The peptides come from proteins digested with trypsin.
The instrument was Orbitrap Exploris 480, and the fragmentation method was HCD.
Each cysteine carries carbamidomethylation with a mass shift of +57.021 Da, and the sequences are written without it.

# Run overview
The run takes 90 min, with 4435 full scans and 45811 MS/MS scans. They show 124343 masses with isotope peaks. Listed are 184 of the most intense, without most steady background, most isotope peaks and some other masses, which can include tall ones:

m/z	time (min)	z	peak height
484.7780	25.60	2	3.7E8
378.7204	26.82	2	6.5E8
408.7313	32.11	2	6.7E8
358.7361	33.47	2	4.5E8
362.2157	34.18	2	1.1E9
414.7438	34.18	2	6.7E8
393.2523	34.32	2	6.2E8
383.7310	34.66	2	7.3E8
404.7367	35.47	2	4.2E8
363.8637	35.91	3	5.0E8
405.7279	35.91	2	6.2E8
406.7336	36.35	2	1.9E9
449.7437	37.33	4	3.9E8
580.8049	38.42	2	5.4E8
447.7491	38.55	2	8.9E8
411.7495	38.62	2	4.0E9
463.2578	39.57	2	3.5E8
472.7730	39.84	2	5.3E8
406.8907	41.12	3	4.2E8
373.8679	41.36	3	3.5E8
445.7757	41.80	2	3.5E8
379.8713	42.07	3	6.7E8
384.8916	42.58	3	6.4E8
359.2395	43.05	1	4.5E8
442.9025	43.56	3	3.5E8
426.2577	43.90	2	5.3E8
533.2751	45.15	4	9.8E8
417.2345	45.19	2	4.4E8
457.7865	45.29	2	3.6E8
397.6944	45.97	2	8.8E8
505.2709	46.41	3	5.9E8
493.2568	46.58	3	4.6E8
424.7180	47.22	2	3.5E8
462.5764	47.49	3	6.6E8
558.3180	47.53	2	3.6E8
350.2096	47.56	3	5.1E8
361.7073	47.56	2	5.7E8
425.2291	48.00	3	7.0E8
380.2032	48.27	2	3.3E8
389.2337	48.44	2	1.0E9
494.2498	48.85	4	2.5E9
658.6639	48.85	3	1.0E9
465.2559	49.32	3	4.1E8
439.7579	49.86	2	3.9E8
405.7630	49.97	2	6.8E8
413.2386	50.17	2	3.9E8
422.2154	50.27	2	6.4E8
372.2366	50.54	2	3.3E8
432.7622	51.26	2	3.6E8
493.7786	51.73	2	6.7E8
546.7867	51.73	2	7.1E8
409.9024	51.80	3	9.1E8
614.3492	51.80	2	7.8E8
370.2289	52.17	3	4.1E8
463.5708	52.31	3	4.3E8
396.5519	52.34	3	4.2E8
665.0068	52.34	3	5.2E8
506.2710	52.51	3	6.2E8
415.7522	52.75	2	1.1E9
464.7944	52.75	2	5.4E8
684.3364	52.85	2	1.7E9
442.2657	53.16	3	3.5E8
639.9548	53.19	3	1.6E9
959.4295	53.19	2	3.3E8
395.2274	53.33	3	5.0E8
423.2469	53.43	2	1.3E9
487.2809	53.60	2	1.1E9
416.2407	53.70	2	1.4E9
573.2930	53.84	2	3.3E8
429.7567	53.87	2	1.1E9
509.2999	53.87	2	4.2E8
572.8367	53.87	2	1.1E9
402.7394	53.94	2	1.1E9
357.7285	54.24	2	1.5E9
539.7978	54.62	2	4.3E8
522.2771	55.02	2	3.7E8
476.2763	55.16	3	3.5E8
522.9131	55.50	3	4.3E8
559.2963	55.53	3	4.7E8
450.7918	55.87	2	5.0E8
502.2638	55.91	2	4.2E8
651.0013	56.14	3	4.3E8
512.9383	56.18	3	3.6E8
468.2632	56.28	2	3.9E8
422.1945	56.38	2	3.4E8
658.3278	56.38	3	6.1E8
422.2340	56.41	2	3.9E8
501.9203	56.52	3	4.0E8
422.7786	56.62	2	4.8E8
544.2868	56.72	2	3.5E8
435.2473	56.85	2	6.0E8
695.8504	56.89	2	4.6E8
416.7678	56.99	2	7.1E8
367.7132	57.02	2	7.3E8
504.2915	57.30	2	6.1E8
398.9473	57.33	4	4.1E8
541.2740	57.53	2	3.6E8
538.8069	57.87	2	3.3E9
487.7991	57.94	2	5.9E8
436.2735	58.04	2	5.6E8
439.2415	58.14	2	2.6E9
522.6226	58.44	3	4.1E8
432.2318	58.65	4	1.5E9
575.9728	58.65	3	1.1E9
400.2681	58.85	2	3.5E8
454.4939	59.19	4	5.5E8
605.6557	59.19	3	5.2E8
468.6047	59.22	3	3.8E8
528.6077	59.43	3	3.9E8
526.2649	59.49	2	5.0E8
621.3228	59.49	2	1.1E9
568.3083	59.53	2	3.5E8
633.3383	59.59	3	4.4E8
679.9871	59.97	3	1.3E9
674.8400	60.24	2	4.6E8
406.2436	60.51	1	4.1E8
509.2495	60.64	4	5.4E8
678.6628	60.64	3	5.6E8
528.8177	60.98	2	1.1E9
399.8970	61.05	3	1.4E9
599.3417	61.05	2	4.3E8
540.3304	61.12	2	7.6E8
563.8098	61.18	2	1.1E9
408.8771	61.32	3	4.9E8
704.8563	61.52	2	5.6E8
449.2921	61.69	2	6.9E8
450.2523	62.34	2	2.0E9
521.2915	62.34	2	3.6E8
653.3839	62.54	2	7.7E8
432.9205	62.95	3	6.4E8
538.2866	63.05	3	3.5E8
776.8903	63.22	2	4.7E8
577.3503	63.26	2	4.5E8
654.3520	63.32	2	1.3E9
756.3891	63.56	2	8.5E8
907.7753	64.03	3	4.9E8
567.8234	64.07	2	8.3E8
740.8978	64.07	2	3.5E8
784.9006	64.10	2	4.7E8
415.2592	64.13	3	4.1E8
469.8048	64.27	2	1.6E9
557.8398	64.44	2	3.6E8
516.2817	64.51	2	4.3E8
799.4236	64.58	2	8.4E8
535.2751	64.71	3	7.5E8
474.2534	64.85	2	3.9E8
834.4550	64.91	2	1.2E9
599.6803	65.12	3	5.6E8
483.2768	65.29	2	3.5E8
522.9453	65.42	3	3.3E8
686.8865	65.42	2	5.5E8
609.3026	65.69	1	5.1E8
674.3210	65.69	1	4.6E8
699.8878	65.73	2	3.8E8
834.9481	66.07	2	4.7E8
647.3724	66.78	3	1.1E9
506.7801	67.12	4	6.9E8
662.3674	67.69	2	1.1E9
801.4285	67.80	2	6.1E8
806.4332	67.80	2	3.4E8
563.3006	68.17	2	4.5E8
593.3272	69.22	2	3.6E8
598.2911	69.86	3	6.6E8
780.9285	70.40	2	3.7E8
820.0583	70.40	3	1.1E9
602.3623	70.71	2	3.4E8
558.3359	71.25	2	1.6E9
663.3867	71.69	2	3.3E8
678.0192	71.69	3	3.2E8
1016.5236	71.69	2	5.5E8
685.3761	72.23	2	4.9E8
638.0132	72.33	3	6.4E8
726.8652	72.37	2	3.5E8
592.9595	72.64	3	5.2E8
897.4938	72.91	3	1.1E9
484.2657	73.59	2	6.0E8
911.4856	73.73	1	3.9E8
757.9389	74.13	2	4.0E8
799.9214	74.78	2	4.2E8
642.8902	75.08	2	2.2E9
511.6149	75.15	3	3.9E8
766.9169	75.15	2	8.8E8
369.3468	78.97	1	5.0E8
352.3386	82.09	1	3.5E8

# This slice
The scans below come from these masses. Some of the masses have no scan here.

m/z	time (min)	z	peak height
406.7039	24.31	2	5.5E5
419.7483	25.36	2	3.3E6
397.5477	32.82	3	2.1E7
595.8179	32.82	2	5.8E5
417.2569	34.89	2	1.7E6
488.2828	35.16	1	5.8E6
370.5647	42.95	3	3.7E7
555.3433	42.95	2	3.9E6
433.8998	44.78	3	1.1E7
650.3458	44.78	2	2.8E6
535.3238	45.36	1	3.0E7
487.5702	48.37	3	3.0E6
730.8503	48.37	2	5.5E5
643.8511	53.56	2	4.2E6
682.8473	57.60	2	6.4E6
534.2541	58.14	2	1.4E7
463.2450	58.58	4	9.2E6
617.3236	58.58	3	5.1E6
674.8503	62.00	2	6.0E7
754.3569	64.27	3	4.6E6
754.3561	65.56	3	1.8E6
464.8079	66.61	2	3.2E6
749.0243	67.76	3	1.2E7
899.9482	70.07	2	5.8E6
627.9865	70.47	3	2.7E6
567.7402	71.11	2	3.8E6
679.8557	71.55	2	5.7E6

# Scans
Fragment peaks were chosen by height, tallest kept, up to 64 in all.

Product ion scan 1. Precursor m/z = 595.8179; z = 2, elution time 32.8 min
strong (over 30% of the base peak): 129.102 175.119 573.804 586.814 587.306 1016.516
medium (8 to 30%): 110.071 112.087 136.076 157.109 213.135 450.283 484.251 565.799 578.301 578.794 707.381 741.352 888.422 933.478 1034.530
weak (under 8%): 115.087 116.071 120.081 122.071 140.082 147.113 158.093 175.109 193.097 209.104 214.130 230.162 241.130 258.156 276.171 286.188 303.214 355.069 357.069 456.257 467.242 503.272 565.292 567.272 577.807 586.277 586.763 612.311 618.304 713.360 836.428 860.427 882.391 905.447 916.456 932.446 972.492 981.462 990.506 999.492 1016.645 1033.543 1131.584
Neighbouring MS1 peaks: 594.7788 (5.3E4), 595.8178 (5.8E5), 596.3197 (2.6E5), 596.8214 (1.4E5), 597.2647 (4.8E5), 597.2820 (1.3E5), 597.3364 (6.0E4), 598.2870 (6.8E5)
Peaks accounted for:
m/z 175.119: y1
m/z 303.214: y2
m/z 450.283: y3
m/z 707.381: y5
m/z 836.428: y6
m/z 933.478: y7
m/z 467.242: y7++
m/z 1034.530: y8
m/z 258.156: b2
m/z 484.251: b4
m/z 612.311: b5
m/z 741.352: b6
m/z 888.422: b7
m/z 1016.516: b8
m/z 157.109: y1-H2O
m/z 158.093: y1-NH3
m/z 286.188: y2-NH3
m/z 916.456: y7-NH3
m/z 241.130: b2-NH3
m/z 999.492: b8-NH3
m/z 230.162: a2
m/z 456.257: a4
m/z 713.360: a6
m/z 860.427: a7
m/z 586.814: p-H2O++
m/z 587.306: p-NH3++
m/z 276.171: internal-FK
m/z 112.087: immonium R-NH3
m/z 120.081: immonium F
Proposed sequence: RTPEQEFKR (prob. 0.99)

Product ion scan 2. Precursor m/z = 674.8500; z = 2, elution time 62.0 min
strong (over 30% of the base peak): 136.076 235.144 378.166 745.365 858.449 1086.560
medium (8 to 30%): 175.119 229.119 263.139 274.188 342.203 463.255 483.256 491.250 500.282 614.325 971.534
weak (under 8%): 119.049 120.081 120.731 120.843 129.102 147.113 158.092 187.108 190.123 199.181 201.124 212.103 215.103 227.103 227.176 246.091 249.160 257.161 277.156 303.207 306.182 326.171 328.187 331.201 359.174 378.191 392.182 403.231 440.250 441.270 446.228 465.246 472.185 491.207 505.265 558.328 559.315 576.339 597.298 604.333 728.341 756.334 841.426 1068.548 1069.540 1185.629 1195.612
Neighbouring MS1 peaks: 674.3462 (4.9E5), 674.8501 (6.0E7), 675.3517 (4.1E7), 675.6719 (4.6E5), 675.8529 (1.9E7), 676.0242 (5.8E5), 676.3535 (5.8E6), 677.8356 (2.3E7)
Peaks accounted for:
m/z 175.119: y1
m/z 274.188: y2
m/z 403.231: y3
m/z 500.282: y4
m/z 614.325: y5
m/z 745.365: y6
m/z 858.449: y7
m/z 971.534: y8
m/z 1086.560: y9
m/z 1185.629: y10
m/z 263.139: b2
m/z 378.166: b3
m/z 491.250: b4
m/z 604.333: b5
m/z 158.092: y1-NH3
m/z 257.161: y2-NH3
m/z 483.256: y4-NH3
m/z 597.298: y5-NH3
m/z 728.341: y6-NH3
m/z 841.426: y7-NH3
m/z 1068.548: y9-H2O
m/z 1069.540: y9-NH3
m/z 235.144: a2
m/z 463.255: a4
m/z 576.339: a5
m/z 187.108: internal-VD-CO
m/z 199.181: internal-LI-CO
m/z 201.124: internal-DL-CO
m/z 212.103: internal-NP
m/z 215.103: internal-VD
m/z 227.103: internal-PE
m/z 227.176: internal-LI
m/z 229.119: internal-DL
m/z 246.091: internal-MN
m/z 326.171: internal-PEV
m/z 328.187: internal-VDL
m/z 342.203: internal-DLI
m/z 359.174: internal-IMN
m/z 441.270: internal-VDLI
m/z 472.185: internal-MNPE
m/z 136.076: immonium Y
Proposed sequence: YVDLIMNPEVR (prob. 0.99)

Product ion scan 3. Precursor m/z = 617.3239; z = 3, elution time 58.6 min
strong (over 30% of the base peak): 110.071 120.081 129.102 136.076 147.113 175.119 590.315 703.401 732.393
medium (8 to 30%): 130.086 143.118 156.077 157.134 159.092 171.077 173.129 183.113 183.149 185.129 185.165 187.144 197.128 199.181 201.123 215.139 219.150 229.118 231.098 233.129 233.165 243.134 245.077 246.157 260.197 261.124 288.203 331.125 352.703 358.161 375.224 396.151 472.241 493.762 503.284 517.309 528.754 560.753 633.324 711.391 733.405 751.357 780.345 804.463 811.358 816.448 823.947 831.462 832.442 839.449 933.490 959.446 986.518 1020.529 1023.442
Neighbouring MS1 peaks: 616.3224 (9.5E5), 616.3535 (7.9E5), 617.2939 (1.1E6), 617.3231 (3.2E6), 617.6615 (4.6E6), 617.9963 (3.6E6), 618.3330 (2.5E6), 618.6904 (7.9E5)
Peaks accounted for:
m/z 175.119: y1
m/z 517.309: y4
m/z 711.391: y6
m/z 839.449: y8
m/z 986.518: y9
m/z 493.762: y9++
m/z 396.151: b3
m/z 751.357: b6
m/z 231.098: a2
m/z 503.284: internal-EILF
m/z 110.071: immonium H
m/z 120.081: immonium F
Proposed sequence: EEHIEILFGAGHQLTR (prob. 0.70)

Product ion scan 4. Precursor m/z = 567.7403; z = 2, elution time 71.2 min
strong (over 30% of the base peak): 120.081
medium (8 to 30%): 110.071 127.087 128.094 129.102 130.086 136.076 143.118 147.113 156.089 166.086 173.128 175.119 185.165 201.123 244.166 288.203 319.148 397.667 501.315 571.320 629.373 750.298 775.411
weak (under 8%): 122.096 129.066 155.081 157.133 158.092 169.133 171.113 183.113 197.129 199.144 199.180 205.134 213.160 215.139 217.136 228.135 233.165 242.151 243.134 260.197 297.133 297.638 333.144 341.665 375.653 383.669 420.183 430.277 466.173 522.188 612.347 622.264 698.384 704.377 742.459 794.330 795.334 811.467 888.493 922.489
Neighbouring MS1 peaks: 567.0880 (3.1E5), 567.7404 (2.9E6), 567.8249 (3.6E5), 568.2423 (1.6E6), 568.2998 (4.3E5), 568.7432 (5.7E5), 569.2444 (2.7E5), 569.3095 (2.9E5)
Peaks accounted for: nothing assigned
Proposed sequence: no confident match

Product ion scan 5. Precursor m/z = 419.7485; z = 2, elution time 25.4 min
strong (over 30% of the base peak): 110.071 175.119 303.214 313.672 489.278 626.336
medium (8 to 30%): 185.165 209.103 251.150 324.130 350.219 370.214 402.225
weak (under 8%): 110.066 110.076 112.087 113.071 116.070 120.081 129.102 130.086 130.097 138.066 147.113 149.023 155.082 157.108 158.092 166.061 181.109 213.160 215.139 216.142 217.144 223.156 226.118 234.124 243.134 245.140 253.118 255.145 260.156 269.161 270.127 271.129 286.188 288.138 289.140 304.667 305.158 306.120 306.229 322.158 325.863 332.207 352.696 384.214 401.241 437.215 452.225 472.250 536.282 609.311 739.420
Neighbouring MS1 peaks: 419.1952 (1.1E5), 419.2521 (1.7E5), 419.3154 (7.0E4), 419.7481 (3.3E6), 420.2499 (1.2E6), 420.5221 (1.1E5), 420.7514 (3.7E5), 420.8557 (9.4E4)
Peaks accounted for:
m/z 175.119: y1
m/z 303.214: y2
m/z 489.278: y4
m/z 245.140: y4++
m/z 626.336: y5
m/z 313.672: y5++
m/z 739.420: y6
m/z 370.214: y6++
m/z 213.160: b2
m/z 350.219: b3
m/z 536.282: b5
m/z 157.108: y1-H2O
m/z 158.092: y1-NH3
m/z 286.188: y2-NH3
m/z 472.250: y4-NH3
m/z 609.311: y5-NH3
m/z 304.667: y5-H2O++
m/z 305.158: y5-NH3++
m/z 332.207: b3-H2O
m/z 185.165: a2
m/z 181.109: internal-HA-CO
m/z 209.103: internal-HA
m/z 223.156: internal-LH-CO
m/z 251.150: internal-LH
m/z 324.130: internal-HAD
m/z 437.215: internal-LHAD
m/z 452.225: internal-HADK
m/z 110.071: immonium H
m/z 112.087: immonium R-NH3
Proposed sequence: VLHADKR (prob. 0.65)

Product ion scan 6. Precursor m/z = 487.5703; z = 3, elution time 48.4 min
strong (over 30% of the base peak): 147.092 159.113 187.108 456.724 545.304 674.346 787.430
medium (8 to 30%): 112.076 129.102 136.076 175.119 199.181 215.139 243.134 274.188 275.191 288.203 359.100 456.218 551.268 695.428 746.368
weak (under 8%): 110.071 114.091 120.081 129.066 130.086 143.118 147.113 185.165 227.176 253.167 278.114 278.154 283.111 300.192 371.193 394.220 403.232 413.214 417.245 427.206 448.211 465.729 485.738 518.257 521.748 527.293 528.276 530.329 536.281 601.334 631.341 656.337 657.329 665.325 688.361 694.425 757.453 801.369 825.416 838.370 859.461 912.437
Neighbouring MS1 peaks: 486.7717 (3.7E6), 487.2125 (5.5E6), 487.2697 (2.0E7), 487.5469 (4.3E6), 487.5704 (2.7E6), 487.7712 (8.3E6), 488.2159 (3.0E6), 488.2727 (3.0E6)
Peaks accounted for:
m/z 175.119: y1
m/z 601.334: y5
m/z 688.361: y6
m/z 825.416: y7
m/z 413.214: y7++
m/z 528.276: y9++
m/z 129.066: b2
m/z 110.071: immonium H
m/z 136.076: immonium Y
Proposed sequence: GAYNMVHSIPSER (prob. 0.90)

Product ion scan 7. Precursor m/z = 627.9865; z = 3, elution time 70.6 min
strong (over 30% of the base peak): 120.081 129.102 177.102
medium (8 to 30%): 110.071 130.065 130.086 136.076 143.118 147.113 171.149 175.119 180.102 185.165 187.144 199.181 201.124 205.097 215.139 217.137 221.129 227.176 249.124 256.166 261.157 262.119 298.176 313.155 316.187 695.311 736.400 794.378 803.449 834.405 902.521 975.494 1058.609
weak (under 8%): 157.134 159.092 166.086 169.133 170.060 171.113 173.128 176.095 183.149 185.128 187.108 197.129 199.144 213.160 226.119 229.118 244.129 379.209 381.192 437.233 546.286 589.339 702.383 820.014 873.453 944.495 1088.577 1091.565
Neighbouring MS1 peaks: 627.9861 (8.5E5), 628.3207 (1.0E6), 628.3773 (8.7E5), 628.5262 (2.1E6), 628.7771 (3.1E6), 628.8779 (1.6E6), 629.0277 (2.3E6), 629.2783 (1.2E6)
Peaks accounted for:
m/z 175.119: y1
m/z 379.209: y3
m/z 695.311: y6
m/z 794.378: y7
m/z 834.405: y14++
m/z 215.139: b2
m/z 975.494: b8
m/z 1088.577: b9
m/z 197.129: b2-H2O
m/z 187.144: a2
m/z 120.081: immonium F
Proposed sequence: TLFDRLDNIVNSDFGR (prob. 0.85)
Likely co-fragmented peptide: VVGVVSVEDLLK/2 at m/z 628.88, with y1 147.113, b2 199.144, b3 256.166, y7 803.449, y8 902.521, y10 1058.609

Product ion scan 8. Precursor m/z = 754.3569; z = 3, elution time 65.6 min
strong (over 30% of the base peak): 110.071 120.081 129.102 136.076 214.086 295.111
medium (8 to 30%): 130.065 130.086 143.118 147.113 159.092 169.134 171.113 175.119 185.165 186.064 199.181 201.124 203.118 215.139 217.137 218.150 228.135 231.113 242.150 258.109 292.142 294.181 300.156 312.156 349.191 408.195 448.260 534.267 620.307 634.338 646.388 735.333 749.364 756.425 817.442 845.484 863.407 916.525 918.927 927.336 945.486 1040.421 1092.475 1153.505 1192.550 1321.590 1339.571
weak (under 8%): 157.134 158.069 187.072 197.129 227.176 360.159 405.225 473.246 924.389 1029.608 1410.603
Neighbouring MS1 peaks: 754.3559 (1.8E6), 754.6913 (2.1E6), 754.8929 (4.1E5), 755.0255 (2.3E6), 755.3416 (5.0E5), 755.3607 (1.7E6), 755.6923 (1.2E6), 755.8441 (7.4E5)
Peaks accounted for:
m/z 147.113: y1
m/z 218.150: y2
m/z 349.191: y3
m/z 448.260: y4
m/z 634.338: y5
m/z 749.364: y6
m/z 945.486: y8
m/z 473.246: y8++
m/z 1192.550: y10
m/z 1321.590: y11
m/z 863.407: y15++
m/z 295.111: b2
m/z 408.195: b3
m/z 129.102: y1-H2O
m/z 130.086: y1-NH3
m/z 201.124: y2-NH3
m/z 918.927: y16-NH3++
m/z 231.113: b2-CH4SO
m/z 292.142: internal-PGH
m/z 312.156: internal-PVD
m/z 405.225: internal-PGHI
m/z 534.267: internal-PGHIE
m/z 110.071: immonium H
m/z 120.081: immonium F
m/z 159.092: immonium W
Proposed sequence: FM[Oxidation]IQPGHIESCPVDWVMAK (prob. 0.99)

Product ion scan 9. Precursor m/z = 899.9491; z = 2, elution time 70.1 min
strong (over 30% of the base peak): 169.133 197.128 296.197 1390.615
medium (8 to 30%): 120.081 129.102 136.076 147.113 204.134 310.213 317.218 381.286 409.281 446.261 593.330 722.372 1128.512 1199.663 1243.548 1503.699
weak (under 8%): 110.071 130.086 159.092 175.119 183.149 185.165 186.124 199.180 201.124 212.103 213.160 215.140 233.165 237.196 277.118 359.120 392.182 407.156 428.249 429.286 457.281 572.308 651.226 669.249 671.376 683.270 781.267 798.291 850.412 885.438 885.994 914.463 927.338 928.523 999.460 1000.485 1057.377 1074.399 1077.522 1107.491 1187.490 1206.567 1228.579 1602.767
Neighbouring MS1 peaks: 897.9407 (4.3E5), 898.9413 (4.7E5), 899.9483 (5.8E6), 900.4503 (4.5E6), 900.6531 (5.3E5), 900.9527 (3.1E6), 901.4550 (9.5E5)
Peaks accounted for:
m/z 147.113: y1
m/z 204.134: y2
m/z 317.218: y3
m/z 446.261: y4
m/z 593.330: y5
m/z 722.372: y6
m/z 885.438: y7
m/z 1128.512: y9
m/z 1243.548: y10
m/z 1390.615: y11
m/z 1503.699: y12
m/z 1602.767: y13
m/z 850.412: y14++
m/z 197.128: b2
m/z 296.197: b3
m/z 409.281: b4
m/z 671.376: b6
m/z 914.463: b8
m/z 1077.522: b9
m/z 1206.567: b10
m/z 129.102: y1-H2O
m/z 130.086: y1-NH3
m/z 186.124: y2-H2O
m/z 428.249: y4-H2O
m/z 169.133: a2
m/z 381.286: a4
m/z 185.165: internal-VI-CO
m/z 213.160: internal-VI
m/z 277.118: internal-EF
m/z 310.213: internal-PVI
m/z 359.120: internal-DEN
m/z 407.156: internal-ENY
m/z 457.281: internal-PVIF
m/z 572.308: internal-PVIFD
m/z 120.081: immonium F
m/z 136.076: immonium Y
Proposed sequence: VPVIFDENYEFEIGK (prob. 0.99)

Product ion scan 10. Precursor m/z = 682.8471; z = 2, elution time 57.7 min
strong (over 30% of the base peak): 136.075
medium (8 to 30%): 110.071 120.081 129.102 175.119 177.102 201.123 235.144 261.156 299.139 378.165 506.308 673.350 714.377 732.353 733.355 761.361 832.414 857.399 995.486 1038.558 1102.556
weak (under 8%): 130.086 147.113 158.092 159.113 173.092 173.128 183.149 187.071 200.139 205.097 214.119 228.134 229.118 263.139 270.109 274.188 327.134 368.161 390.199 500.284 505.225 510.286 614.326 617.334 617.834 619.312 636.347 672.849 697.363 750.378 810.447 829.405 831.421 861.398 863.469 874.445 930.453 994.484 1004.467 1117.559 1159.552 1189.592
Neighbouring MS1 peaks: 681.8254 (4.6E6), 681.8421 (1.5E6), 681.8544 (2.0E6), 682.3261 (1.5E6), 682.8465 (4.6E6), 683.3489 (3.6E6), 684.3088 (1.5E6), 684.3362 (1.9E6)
Relative to scan 2, this peptide measures about 15.99 Da heavier. Shared peaks include scan 2's b2, b3, y1, y2, y4 and y5. Moved by the same mass: that scan's y6 to 761.361, y7 to 874.445, y9 to 1102.556.
Peaks accounted for:
m/z 175.119: y1
m/z 274.188: y2
m/z 500.284: y4
m/z 614.326: y5
m/z 761.361: y6
m/z 874.445: y7
m/z 1102.556: y9
m/z 263.139: b2
m/z 378.165: b3
m/z 158.092: y1-NH3
m/z 697.363: y6-CH4SO
m/z 810.447: y7-CH4SO
m/z 1038.558: y9-CH4SO
m/z 733.355: b6-H2O
m/z 235.144: a2
m/z 136.075: immonium Y
Proposed sequence: YVDLIM[Oxidation]NPEVR (prob. 0.99)

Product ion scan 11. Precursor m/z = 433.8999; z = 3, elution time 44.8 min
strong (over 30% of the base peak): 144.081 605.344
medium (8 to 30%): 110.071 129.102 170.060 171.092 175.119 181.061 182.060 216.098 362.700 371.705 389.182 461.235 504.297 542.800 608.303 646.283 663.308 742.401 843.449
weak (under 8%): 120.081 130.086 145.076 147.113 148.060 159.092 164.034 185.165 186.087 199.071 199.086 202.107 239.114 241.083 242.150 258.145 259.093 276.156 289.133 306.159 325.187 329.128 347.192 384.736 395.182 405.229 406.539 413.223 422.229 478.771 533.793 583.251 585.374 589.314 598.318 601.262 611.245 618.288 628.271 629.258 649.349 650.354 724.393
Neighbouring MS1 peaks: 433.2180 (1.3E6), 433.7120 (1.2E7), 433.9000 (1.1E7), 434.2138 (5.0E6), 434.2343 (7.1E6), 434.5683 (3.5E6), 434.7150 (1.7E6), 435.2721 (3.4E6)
Peaks accounted for:
m/z 175.119: y1
m/z 306.159: y2
m/z 405.229: y3
m/z 504.297: y4
m/z 605.344: y5
m/z 742.401: y6
m/z 371.705: y6++
m/z 843.449: y7
m/z 422.229: y7++
m/z 478.771: y8++
m/z 542.800: y10++
m/z 216.098: b2
m/z 289.133: y2-NH3
m/z 724.393: y6-H2O
m/z 362.700: y6-H2O++
m/z 413.223: y7-H2O++
m/z 533.793: y10-H2O++
m/z 598.318: y11-NH3++
m/z 199.071: b2-NH3
m/z 242.150: internal-GAL
m/z 110.071: immonium H
Proposed sequence: SQGALTHTVVMR (prob. 0.99)

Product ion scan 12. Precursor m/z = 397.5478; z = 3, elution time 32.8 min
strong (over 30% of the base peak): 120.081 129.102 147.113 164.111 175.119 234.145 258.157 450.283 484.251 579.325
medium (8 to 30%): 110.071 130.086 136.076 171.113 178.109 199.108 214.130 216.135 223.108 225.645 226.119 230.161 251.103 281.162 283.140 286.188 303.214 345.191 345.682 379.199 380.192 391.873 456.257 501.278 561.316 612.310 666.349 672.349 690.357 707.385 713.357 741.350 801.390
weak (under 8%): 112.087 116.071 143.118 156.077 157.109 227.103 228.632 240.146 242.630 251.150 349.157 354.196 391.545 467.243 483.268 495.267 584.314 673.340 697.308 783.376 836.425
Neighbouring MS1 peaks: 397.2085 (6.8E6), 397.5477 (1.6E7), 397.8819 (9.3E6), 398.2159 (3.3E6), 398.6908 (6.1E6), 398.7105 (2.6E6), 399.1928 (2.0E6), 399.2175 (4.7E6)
The same neutral mass as scan 1, in a different charge state and at about the same time. Shared peaks include scan 1's b5, b6, y1, y2, y3, y5, y6 and y7++.
Peaks accounted for:
m/z 175.119: y1
m/z 303.214: y2
m/z 450.283: y3
m/z 225.645: y3++
m/z 579.325: y4
m/z 707.385: y5
m/z 354.196: y5++
m/z 836.425: y6
m/z 467.243: y7++
m/z 258.157: b2
m/z 178.109: b3++
m/z 484.251: b4
m/z 242.630: b4++
m/z 612.310: b5
m/z 741.350: b6
m/z 157.109: y1-H2O
m/z 286.188: y2-NH3
m/z 561.316: y4-H2O
m/z 281.162: y4-H2O++
m/z 690.357: y5-NH3
m/z 345.191: y5-H2O++
m/z 345.682: y5-NH3++
m/z 240.146: b2-H2O
m/z 230.161: a2
m/z 456.257: a4
m/z 584.314: a5
m/z 713.357: a6
m/z 391.545: p-H2O+++
m/z 391.873: p-NH3+++
m/z 171.113: internal-TP-CO
m/z 199.108: internal-TP
m/z 227.103: internal-PE
m/z 112.087: immonium R-NH3
m/z 120.081: immonium F
Proposed sequence: RTPEQEFKR (prob. 0.99)

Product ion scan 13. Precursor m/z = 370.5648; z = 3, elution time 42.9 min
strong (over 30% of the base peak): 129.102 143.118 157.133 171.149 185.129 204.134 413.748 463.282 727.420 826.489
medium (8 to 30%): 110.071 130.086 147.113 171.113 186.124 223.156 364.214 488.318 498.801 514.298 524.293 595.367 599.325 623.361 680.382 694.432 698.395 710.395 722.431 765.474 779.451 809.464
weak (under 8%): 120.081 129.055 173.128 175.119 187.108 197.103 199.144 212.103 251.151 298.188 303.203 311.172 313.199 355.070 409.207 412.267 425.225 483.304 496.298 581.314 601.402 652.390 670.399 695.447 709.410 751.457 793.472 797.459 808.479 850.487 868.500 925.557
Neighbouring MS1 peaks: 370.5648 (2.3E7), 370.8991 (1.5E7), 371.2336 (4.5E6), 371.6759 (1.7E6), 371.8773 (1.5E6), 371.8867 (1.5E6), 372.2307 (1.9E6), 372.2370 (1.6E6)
Peaks accounted for:
m/z 147.113: y1
m/z 204.134: y2
m/z 303.203: y3
m/z 514.298: y5
m/z 670.399: y6
m/z 727.420: y7
m/z 364.214: y7++
m/z 826.489: y8
m/z 413.748: y8++
m/z 925.557: y9
m/z 463.282: y9++
m/z 498.801: y10++
m/z 185.129: b2
m/z 129.102: y1-H2O
m/z 130.086: y1-NH3
m/z 186.124: y2-H2O
m/z 187.108: y2-NH3
m/z 710.395: y7-NH3
m/z 809.464: y8-NH3
m/z 157.133: a2
m/z 143.118: internal-AV-CO
m/z 171.113: internal-AV
m/z 171.149: internal-VV-CO
m/z 199.144: internal-VV
m/z 212.103: internal-PN
m/z 311.172: internal-PNV
m/z 313.199: internal-VGR
m/z 412.267: internal-VVGR
m/z 425.225: internal-GRPN
Proposed sequence: IAVVGRPNVGK (prob. 0.99)

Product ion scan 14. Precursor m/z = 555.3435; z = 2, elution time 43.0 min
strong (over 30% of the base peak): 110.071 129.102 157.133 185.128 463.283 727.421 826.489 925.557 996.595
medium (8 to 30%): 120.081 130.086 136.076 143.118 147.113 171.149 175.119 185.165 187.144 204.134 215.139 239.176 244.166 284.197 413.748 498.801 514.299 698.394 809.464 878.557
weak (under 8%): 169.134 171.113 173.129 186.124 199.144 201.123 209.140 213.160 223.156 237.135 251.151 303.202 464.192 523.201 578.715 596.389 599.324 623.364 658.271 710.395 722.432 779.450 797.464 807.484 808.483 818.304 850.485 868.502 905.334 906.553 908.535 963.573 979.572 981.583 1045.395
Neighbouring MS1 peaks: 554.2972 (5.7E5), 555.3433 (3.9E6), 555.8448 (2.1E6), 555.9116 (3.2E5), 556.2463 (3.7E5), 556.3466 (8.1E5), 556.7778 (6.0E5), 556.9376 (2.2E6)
Same neutral mass as scan 13, at another charge and at about the same time. Shared peaks include scan 13's y3, y5, y7, y8, y8++, y9, y9++ and y10++.
Peaks accounted for:
m/z 147.113: y1
m/z 204.134: y2
m/z 303.202: y3
m/z 514.299: y5
m/z 727.421: y7
m/z 826.489: y8
m/z 413.748: y8++
m/z 925.557: y9
m/z 463.283: y9++
m/z 996.595: y10
m/z 498.801: y10++
m/z 185.128: b2
m/z 284.197: b3
m/z 596.389: b6
m/z 807.484: b8
m/z 906.553: b9
m/z 963.573: b10
m/z 129.102: y1-H2O
m/z 130.086: y1-NH3
m/z 186.124: y2-H2O
m/z 710.395: y7-NH3
m/z 809.464: y8-NH3
m/z 908.535: y9-NH3
m/z 979.572: y10-NH3
m/z 157.133: a2
m/z 878.557: a9
m/z 143.118: internal-AV-CO
m/z 171.113: internal-AV
m/z 171.149: internal-VV-CO
m/z 199.144: internal-VV
Proposed sequence: IAVVGRPNVGK (prob. 0.99)

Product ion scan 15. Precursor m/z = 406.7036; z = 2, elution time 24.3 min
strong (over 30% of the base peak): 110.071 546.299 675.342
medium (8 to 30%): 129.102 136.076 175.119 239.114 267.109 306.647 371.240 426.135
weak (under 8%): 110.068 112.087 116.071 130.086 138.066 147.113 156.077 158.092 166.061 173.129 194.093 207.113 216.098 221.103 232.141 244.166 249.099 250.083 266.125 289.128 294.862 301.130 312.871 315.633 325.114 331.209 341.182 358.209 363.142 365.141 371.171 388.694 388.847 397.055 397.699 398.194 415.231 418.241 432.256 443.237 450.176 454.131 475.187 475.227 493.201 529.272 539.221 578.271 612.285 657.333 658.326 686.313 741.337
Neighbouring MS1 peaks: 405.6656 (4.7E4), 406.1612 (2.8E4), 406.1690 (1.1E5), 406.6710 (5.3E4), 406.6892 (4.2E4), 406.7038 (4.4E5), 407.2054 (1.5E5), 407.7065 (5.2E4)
Peaks accounted for:
m/z 175.119: y1
m/z 331.209: y3
m/z 432.256: y4
m/z 546.299: y5
m/z 675.342: y6
m/z 267.109: b2
m/z 539.221: b5
m/z 158.092: y1-NH3
m/z 415.231: y4-NH3
m/z 529.272: y5-NH3
m/z 657.333: y6-H2O
m/z 249.099: b2-H2O
m/z 363.142: b3-H2O
m/z 239.114: a2
m/z 397.699: p-H2O++
m/z 398.194: p-NH3++
m/z 216.098: internal-NT
m/z 110.071: immonium H
m/z 112.087: immonium R-NH3
Proposed sequence: HENTGVR (prob. 0.99)

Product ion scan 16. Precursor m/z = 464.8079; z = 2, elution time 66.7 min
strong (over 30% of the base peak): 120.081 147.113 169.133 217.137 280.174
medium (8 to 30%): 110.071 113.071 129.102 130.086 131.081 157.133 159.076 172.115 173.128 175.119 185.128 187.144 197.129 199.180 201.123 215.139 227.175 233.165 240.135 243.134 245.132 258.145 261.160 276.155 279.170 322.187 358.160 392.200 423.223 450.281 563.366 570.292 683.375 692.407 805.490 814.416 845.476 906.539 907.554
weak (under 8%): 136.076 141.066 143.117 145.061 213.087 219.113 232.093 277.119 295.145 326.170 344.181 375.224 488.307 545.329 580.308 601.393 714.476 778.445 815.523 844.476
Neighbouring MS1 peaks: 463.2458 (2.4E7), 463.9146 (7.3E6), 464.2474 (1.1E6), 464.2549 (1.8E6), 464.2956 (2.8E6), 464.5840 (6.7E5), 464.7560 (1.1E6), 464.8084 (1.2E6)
Peaks accounted for:
m/z 147.113: y1
m/z 375.224: y3
m/z 488.307: y4
m/z 601.393: y5
m/z 714.476: y6
m/z 815.523: y7
m/z 215.139: b2
m/z 129.102: y1-H2O
m/z 130.086: y1-NH3
m/z 197.129: b2-H2O
m/z 187.144: a2
Proposed sequence: LTILLLDK (prob. 0.90)
Likely co-fragmented peptide: MIIETLEIFRK/3 at m/z 464.94, with b2 245.132, y3 450.281, y4 563.366, y5 692.407, y6 805.490, y7 906.539

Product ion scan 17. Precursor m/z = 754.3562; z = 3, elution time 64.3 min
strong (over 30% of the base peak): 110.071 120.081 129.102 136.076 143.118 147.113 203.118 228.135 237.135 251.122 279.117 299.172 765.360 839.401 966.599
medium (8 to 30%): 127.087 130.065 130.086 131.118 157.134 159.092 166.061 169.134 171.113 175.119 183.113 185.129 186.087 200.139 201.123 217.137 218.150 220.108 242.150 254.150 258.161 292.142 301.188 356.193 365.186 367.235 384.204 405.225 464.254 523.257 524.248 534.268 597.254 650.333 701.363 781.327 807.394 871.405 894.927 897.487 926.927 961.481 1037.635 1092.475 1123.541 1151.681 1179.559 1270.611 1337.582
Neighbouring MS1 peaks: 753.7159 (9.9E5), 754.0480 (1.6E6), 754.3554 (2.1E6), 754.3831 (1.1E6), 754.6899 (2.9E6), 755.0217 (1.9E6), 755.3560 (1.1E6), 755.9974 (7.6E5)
Peaks accounted for:
m/z 147.113: y1
m/z 218.150: y2
m/z 365.186: y3
m/z 464.254: y4
m/z 650.333: y5
m/z 765.360: y6
m/z 961.481: y8
m/z 1337.582: y11
m/z 871.405: y15++
m/z 279.117: b2
m/z 129.102: y1-H2O
m/z 130.086: y1-NH3
m/z 200.139: y2-H2O
m/z 201.123: y2-NH3
m/z 301.188: y3-CH4SO
m/z 701.363: y6-CH4SO
m/z 897.487: y8-CH4SO
m/z 839.401: y15-CH4SO++
m/z 926.927: y16-NH3++
m/z 251.122: a2
m/z 292.142: internal-PGH
m/z 405.225: internal-PGHI
m/z 534.268: internal-PGHIE
m/z 110.071: immonium H
m/z 120.081: immonium F
m/z 159.092: immonium W
Proposed sequence: FMIQPGHIESCPVDWVM[Oxidation]AK (prob. 0.99)

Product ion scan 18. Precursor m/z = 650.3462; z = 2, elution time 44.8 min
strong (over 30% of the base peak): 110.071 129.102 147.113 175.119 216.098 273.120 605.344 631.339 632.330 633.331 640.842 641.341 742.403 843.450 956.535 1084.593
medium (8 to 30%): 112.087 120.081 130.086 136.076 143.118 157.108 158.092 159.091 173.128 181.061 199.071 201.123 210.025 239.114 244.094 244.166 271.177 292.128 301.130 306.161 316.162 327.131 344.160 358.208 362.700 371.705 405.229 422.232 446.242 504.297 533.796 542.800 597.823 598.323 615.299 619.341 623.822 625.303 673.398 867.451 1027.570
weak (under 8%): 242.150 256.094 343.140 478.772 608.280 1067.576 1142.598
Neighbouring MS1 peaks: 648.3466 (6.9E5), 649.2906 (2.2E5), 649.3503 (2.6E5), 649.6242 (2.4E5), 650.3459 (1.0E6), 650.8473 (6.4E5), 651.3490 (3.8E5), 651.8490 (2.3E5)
The same neutral mass as scan 11, in a different charge state and at about the same time. The peaks in common include scan 11's y4, y5, y6, y6++, y7, y7++, y8++ and y10++.
Peaks accounted for:
m/z 175.119: y1
m/z 306.161: y2
m/z 405.229: y3
m/z 504.297: y4
m/z 605.344: y5
m/z 742.403: y6
m/z 371.705: y6++
m/z 843.450: y7
m/z 422.232: y7++
m/z 956.535: y8
m/z 478.772: y8++
m/z 1027.570: y9
m/z 1084.593: y10
m/z 542.800: y10++
m/z 216.098: b2
m/z 273.120: b3
m/z 344.160: b4
m/z 157.108: y1-H2O
m/z 158.092: y1-NH3
m/z 362.700: y6-H2O++
m/z 1067.576: y10-NH3
m/z 533.796: y10-H2O++
m/z 597.823: y11-H2O++
m/z 598.323: y11-NH3++
m/z 199.071: b2-NH3
m/z 256.094: b3-NH3
m/z 327.131: b4-NH3
m/z 316.162: a4
m/z 641.341: p-H2O++
m/z 173.128: internal-TV-CO
m/z 201.123: internal-TV
m/z 239.114: internal-TH
m/z 242.150: internal-GAL
m/z 110.071: immonium H
m/z 112.087: immonium R-NH3
Proposed sequence: SQGALTHTVVMR (prob. 0.99)

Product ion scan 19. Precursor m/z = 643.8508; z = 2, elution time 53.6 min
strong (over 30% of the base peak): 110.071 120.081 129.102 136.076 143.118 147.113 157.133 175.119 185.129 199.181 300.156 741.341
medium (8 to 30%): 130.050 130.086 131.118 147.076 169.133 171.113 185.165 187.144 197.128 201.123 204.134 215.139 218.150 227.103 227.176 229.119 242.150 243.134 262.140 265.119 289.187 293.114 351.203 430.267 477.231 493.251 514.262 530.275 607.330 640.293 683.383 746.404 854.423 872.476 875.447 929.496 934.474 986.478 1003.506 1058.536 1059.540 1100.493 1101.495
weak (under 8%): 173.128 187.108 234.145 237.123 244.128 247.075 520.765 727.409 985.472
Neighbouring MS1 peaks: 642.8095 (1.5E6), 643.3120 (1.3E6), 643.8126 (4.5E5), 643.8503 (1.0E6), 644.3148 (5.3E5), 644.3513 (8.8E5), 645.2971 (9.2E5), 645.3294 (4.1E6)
Peaks accounted for:
m/z 147.113: y1
m/z 218.150: y2
m/z 289.187: y3
m/z 746.404: y7
m/z 875.447: y8
m/z 1003.506: y9
m/z 171.113: b2
m/z 129.102: y1-H2O
m/z 130.086: y1-NH3
m/z 201.123: y2-NH3
m/z 986.478: y9-NH3
m/z 493.251: y9-H2O++
m/z 143.118: a2
Proposed sequence: GIIQESQELAAK (prob. 0.99)

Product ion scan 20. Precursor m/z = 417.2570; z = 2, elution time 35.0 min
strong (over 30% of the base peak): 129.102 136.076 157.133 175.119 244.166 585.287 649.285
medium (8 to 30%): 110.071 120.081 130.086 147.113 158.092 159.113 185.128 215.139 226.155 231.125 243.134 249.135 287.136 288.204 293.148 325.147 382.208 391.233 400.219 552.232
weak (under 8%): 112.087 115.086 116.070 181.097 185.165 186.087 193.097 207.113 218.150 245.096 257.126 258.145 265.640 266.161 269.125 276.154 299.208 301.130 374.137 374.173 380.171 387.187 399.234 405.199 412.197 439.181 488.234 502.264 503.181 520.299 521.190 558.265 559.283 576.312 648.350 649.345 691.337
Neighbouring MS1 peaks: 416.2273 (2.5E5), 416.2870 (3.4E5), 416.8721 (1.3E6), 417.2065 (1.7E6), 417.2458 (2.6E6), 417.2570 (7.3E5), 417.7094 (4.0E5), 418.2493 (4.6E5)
Peaks accounted for: nothing assigned
Proposed sequence: no peptide assigned

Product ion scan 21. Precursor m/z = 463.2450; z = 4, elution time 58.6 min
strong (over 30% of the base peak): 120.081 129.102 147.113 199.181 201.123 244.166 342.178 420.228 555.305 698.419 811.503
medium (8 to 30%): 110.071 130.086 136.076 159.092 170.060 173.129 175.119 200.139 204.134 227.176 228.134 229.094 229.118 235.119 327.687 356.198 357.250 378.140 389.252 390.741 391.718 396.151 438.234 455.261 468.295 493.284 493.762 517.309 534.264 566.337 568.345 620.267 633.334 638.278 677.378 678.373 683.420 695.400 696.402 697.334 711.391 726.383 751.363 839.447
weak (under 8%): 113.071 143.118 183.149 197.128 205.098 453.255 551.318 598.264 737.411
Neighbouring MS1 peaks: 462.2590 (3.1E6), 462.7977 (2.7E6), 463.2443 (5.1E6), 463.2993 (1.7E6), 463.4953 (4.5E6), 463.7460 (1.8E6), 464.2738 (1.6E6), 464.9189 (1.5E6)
Peaks accounted for:
m/z 175.119: y1
m/z 389.252: y3
m/z 517.309: y4
m/z 327.687: y5++
m/z 711.391: y6
m/z 356.198: y6++
m/z 391.718: y7++
m/z 839.447: y8
m/z 420.228: y8++
m/z 493.762: y9++
m/z 396.151: b3
m/z 638.278: b5
m/z 751.363: b6
m/z 378.140: b3-H2O
m/z 620.267: b5-H2O
m/z 110.071: immonium H
m/z 120.081: immonium F
Proposed sequence: EEHIEILFGAGHQLTR (prob. 0.99)

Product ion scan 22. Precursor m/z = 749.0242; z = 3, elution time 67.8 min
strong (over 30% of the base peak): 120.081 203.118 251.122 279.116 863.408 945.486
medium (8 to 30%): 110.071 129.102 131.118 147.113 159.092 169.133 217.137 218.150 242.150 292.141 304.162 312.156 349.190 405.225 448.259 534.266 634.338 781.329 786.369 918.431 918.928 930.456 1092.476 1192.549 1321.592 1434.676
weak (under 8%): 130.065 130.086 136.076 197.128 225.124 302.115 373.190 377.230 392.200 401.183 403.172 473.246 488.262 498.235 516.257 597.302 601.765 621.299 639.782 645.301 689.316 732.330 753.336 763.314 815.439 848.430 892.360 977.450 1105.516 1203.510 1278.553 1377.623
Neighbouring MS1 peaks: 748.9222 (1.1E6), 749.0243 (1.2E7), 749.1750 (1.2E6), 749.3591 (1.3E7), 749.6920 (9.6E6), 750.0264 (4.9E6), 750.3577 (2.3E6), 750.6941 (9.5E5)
Compared with scan 17, the neutral mass is about 16.00 Da lighter. Shared peaks include scan 17's b2, y1 and y2. Shifted by that mass: scan 17's y3 to 349.190, y4 to 448.259, y5 to 634.338, y8 to 945.486, y11 to 1321.592.
Peaks accounted for:
m/z 147.113: y1
m/z 218.150: y2
m/z 349.190: y3
m/z 448.259: y4
m/z 634.338: y5
m/z 848.430: y7
m/z 945.486: y8
m/z 473.246: y8++
m/z 1105.516: y9
m/z 1192.549: y10
m/z 1321.592: y11
m/z 1434.676: y12
m/z 786.369: y13++
m/z 863.408: y15++
m/z 279.116: b2
m/z 392.200: b3
m/z 129.102: y1-H2O
m/z 130.086: y1-NH3
m/z 918.431: y16-H2O++
m/z 918.928: y16-NH3++
m/z 251.122: a2
m/z 169.133: internal-PV-CO
m/z 197.128: internal-PV
m/z 242.150: internal-IQ
m/z 292.141: internal-PGH
m/z 302.115: internal-DW
m/z 312.156: internal-PVD
m/z 373.190: internal-MIQ
m/z 401.183: internal-VDW
m/z 405.225: internal-PGHI
m/z 498.235: internal-PVDW
m/z 534.266: internal-PGHIE
m/z 597.302: internal-PVDWV
m/z 621.299: internal-PGHIES
m/z 110.071: immonium H
m/z 120.081: immonium F
m/z 159.092: immonium W
Proposed sequence: FMIQPGHIESCPVDWVMAK (prob. 0.99)

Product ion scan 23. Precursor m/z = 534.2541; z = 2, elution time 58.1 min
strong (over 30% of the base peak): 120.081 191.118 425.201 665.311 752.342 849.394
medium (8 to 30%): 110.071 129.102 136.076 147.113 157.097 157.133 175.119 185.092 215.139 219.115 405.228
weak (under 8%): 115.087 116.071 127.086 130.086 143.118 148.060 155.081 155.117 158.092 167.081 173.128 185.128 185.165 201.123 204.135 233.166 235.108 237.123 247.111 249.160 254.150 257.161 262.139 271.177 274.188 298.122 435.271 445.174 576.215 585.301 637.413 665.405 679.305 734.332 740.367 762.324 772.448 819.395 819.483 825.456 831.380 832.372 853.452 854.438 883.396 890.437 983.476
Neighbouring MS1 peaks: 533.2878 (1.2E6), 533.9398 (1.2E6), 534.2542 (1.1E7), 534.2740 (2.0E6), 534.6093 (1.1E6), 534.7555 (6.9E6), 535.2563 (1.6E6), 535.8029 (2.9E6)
Peaks accounted for:
m/z 175.119: y1
m/z 274.188: y2
m/z 405.228: y3
m/z 665.311: y5
m/z 752.342: y6
m/z 849.394: y7
m/z 425.201: y7++
m/z 219.115: b2
m/z 158.092: y1-NH3
m/z 257.161: y2-NH3
m/z 734.332: y6-H2O
m/z 831.380: y7-H2O
m/z 832.372: y7-NH3
m/z 191.118: a2
m/z 157.097: internal-PS-CO
m/z 167.081: internal-PS-H2O
m/z 185.092: internal-PS
m/z 445.174: internal-PSME
m/z 576.215: internal-PSMEM
m/z 120.081: immonium F
Proposed sequence: AFPSMEMVR (prob. 0.99)

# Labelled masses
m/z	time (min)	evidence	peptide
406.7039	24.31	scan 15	HENTGVR
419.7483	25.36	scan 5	VLHADKR (uncertain)
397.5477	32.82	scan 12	RTPEQEFKR
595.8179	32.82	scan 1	RTPEQEFKR
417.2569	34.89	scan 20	not assigned
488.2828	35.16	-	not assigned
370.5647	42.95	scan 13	IAVVGRPNVGK
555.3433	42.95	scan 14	IAVVGRPNVGK
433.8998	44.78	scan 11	SQGALTHTVVMR
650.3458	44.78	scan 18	SQGALTHTVVMR
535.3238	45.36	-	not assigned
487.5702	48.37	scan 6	GAYNMVHSIPSER
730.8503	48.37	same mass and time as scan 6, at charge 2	GAYNMVHSIPSER
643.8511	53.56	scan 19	GIIQESQELAAK
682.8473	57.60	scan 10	YVDLIM[Oxidation]NPEVR
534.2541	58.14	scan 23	AFPSMEMVR
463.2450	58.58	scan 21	EEHIEILFGAGHQLTR
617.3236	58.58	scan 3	EEHIEILFGAGHQLTR (uncertain)
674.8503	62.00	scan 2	YVDLIMNPEVR
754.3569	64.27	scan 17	FMIQPGHIESCPVDWVM[Oxidation]AK
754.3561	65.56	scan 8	FM[Oxidation]IQPGHIESCPVDWVMAK
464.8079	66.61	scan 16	LTILLLDK
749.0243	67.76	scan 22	FMIQPGHIESCPVDWVMAK
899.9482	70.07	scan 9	VPVIFDENYEFEIGK
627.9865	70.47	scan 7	TLFDRLDNIVNSDFGR
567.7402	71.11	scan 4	not assigned
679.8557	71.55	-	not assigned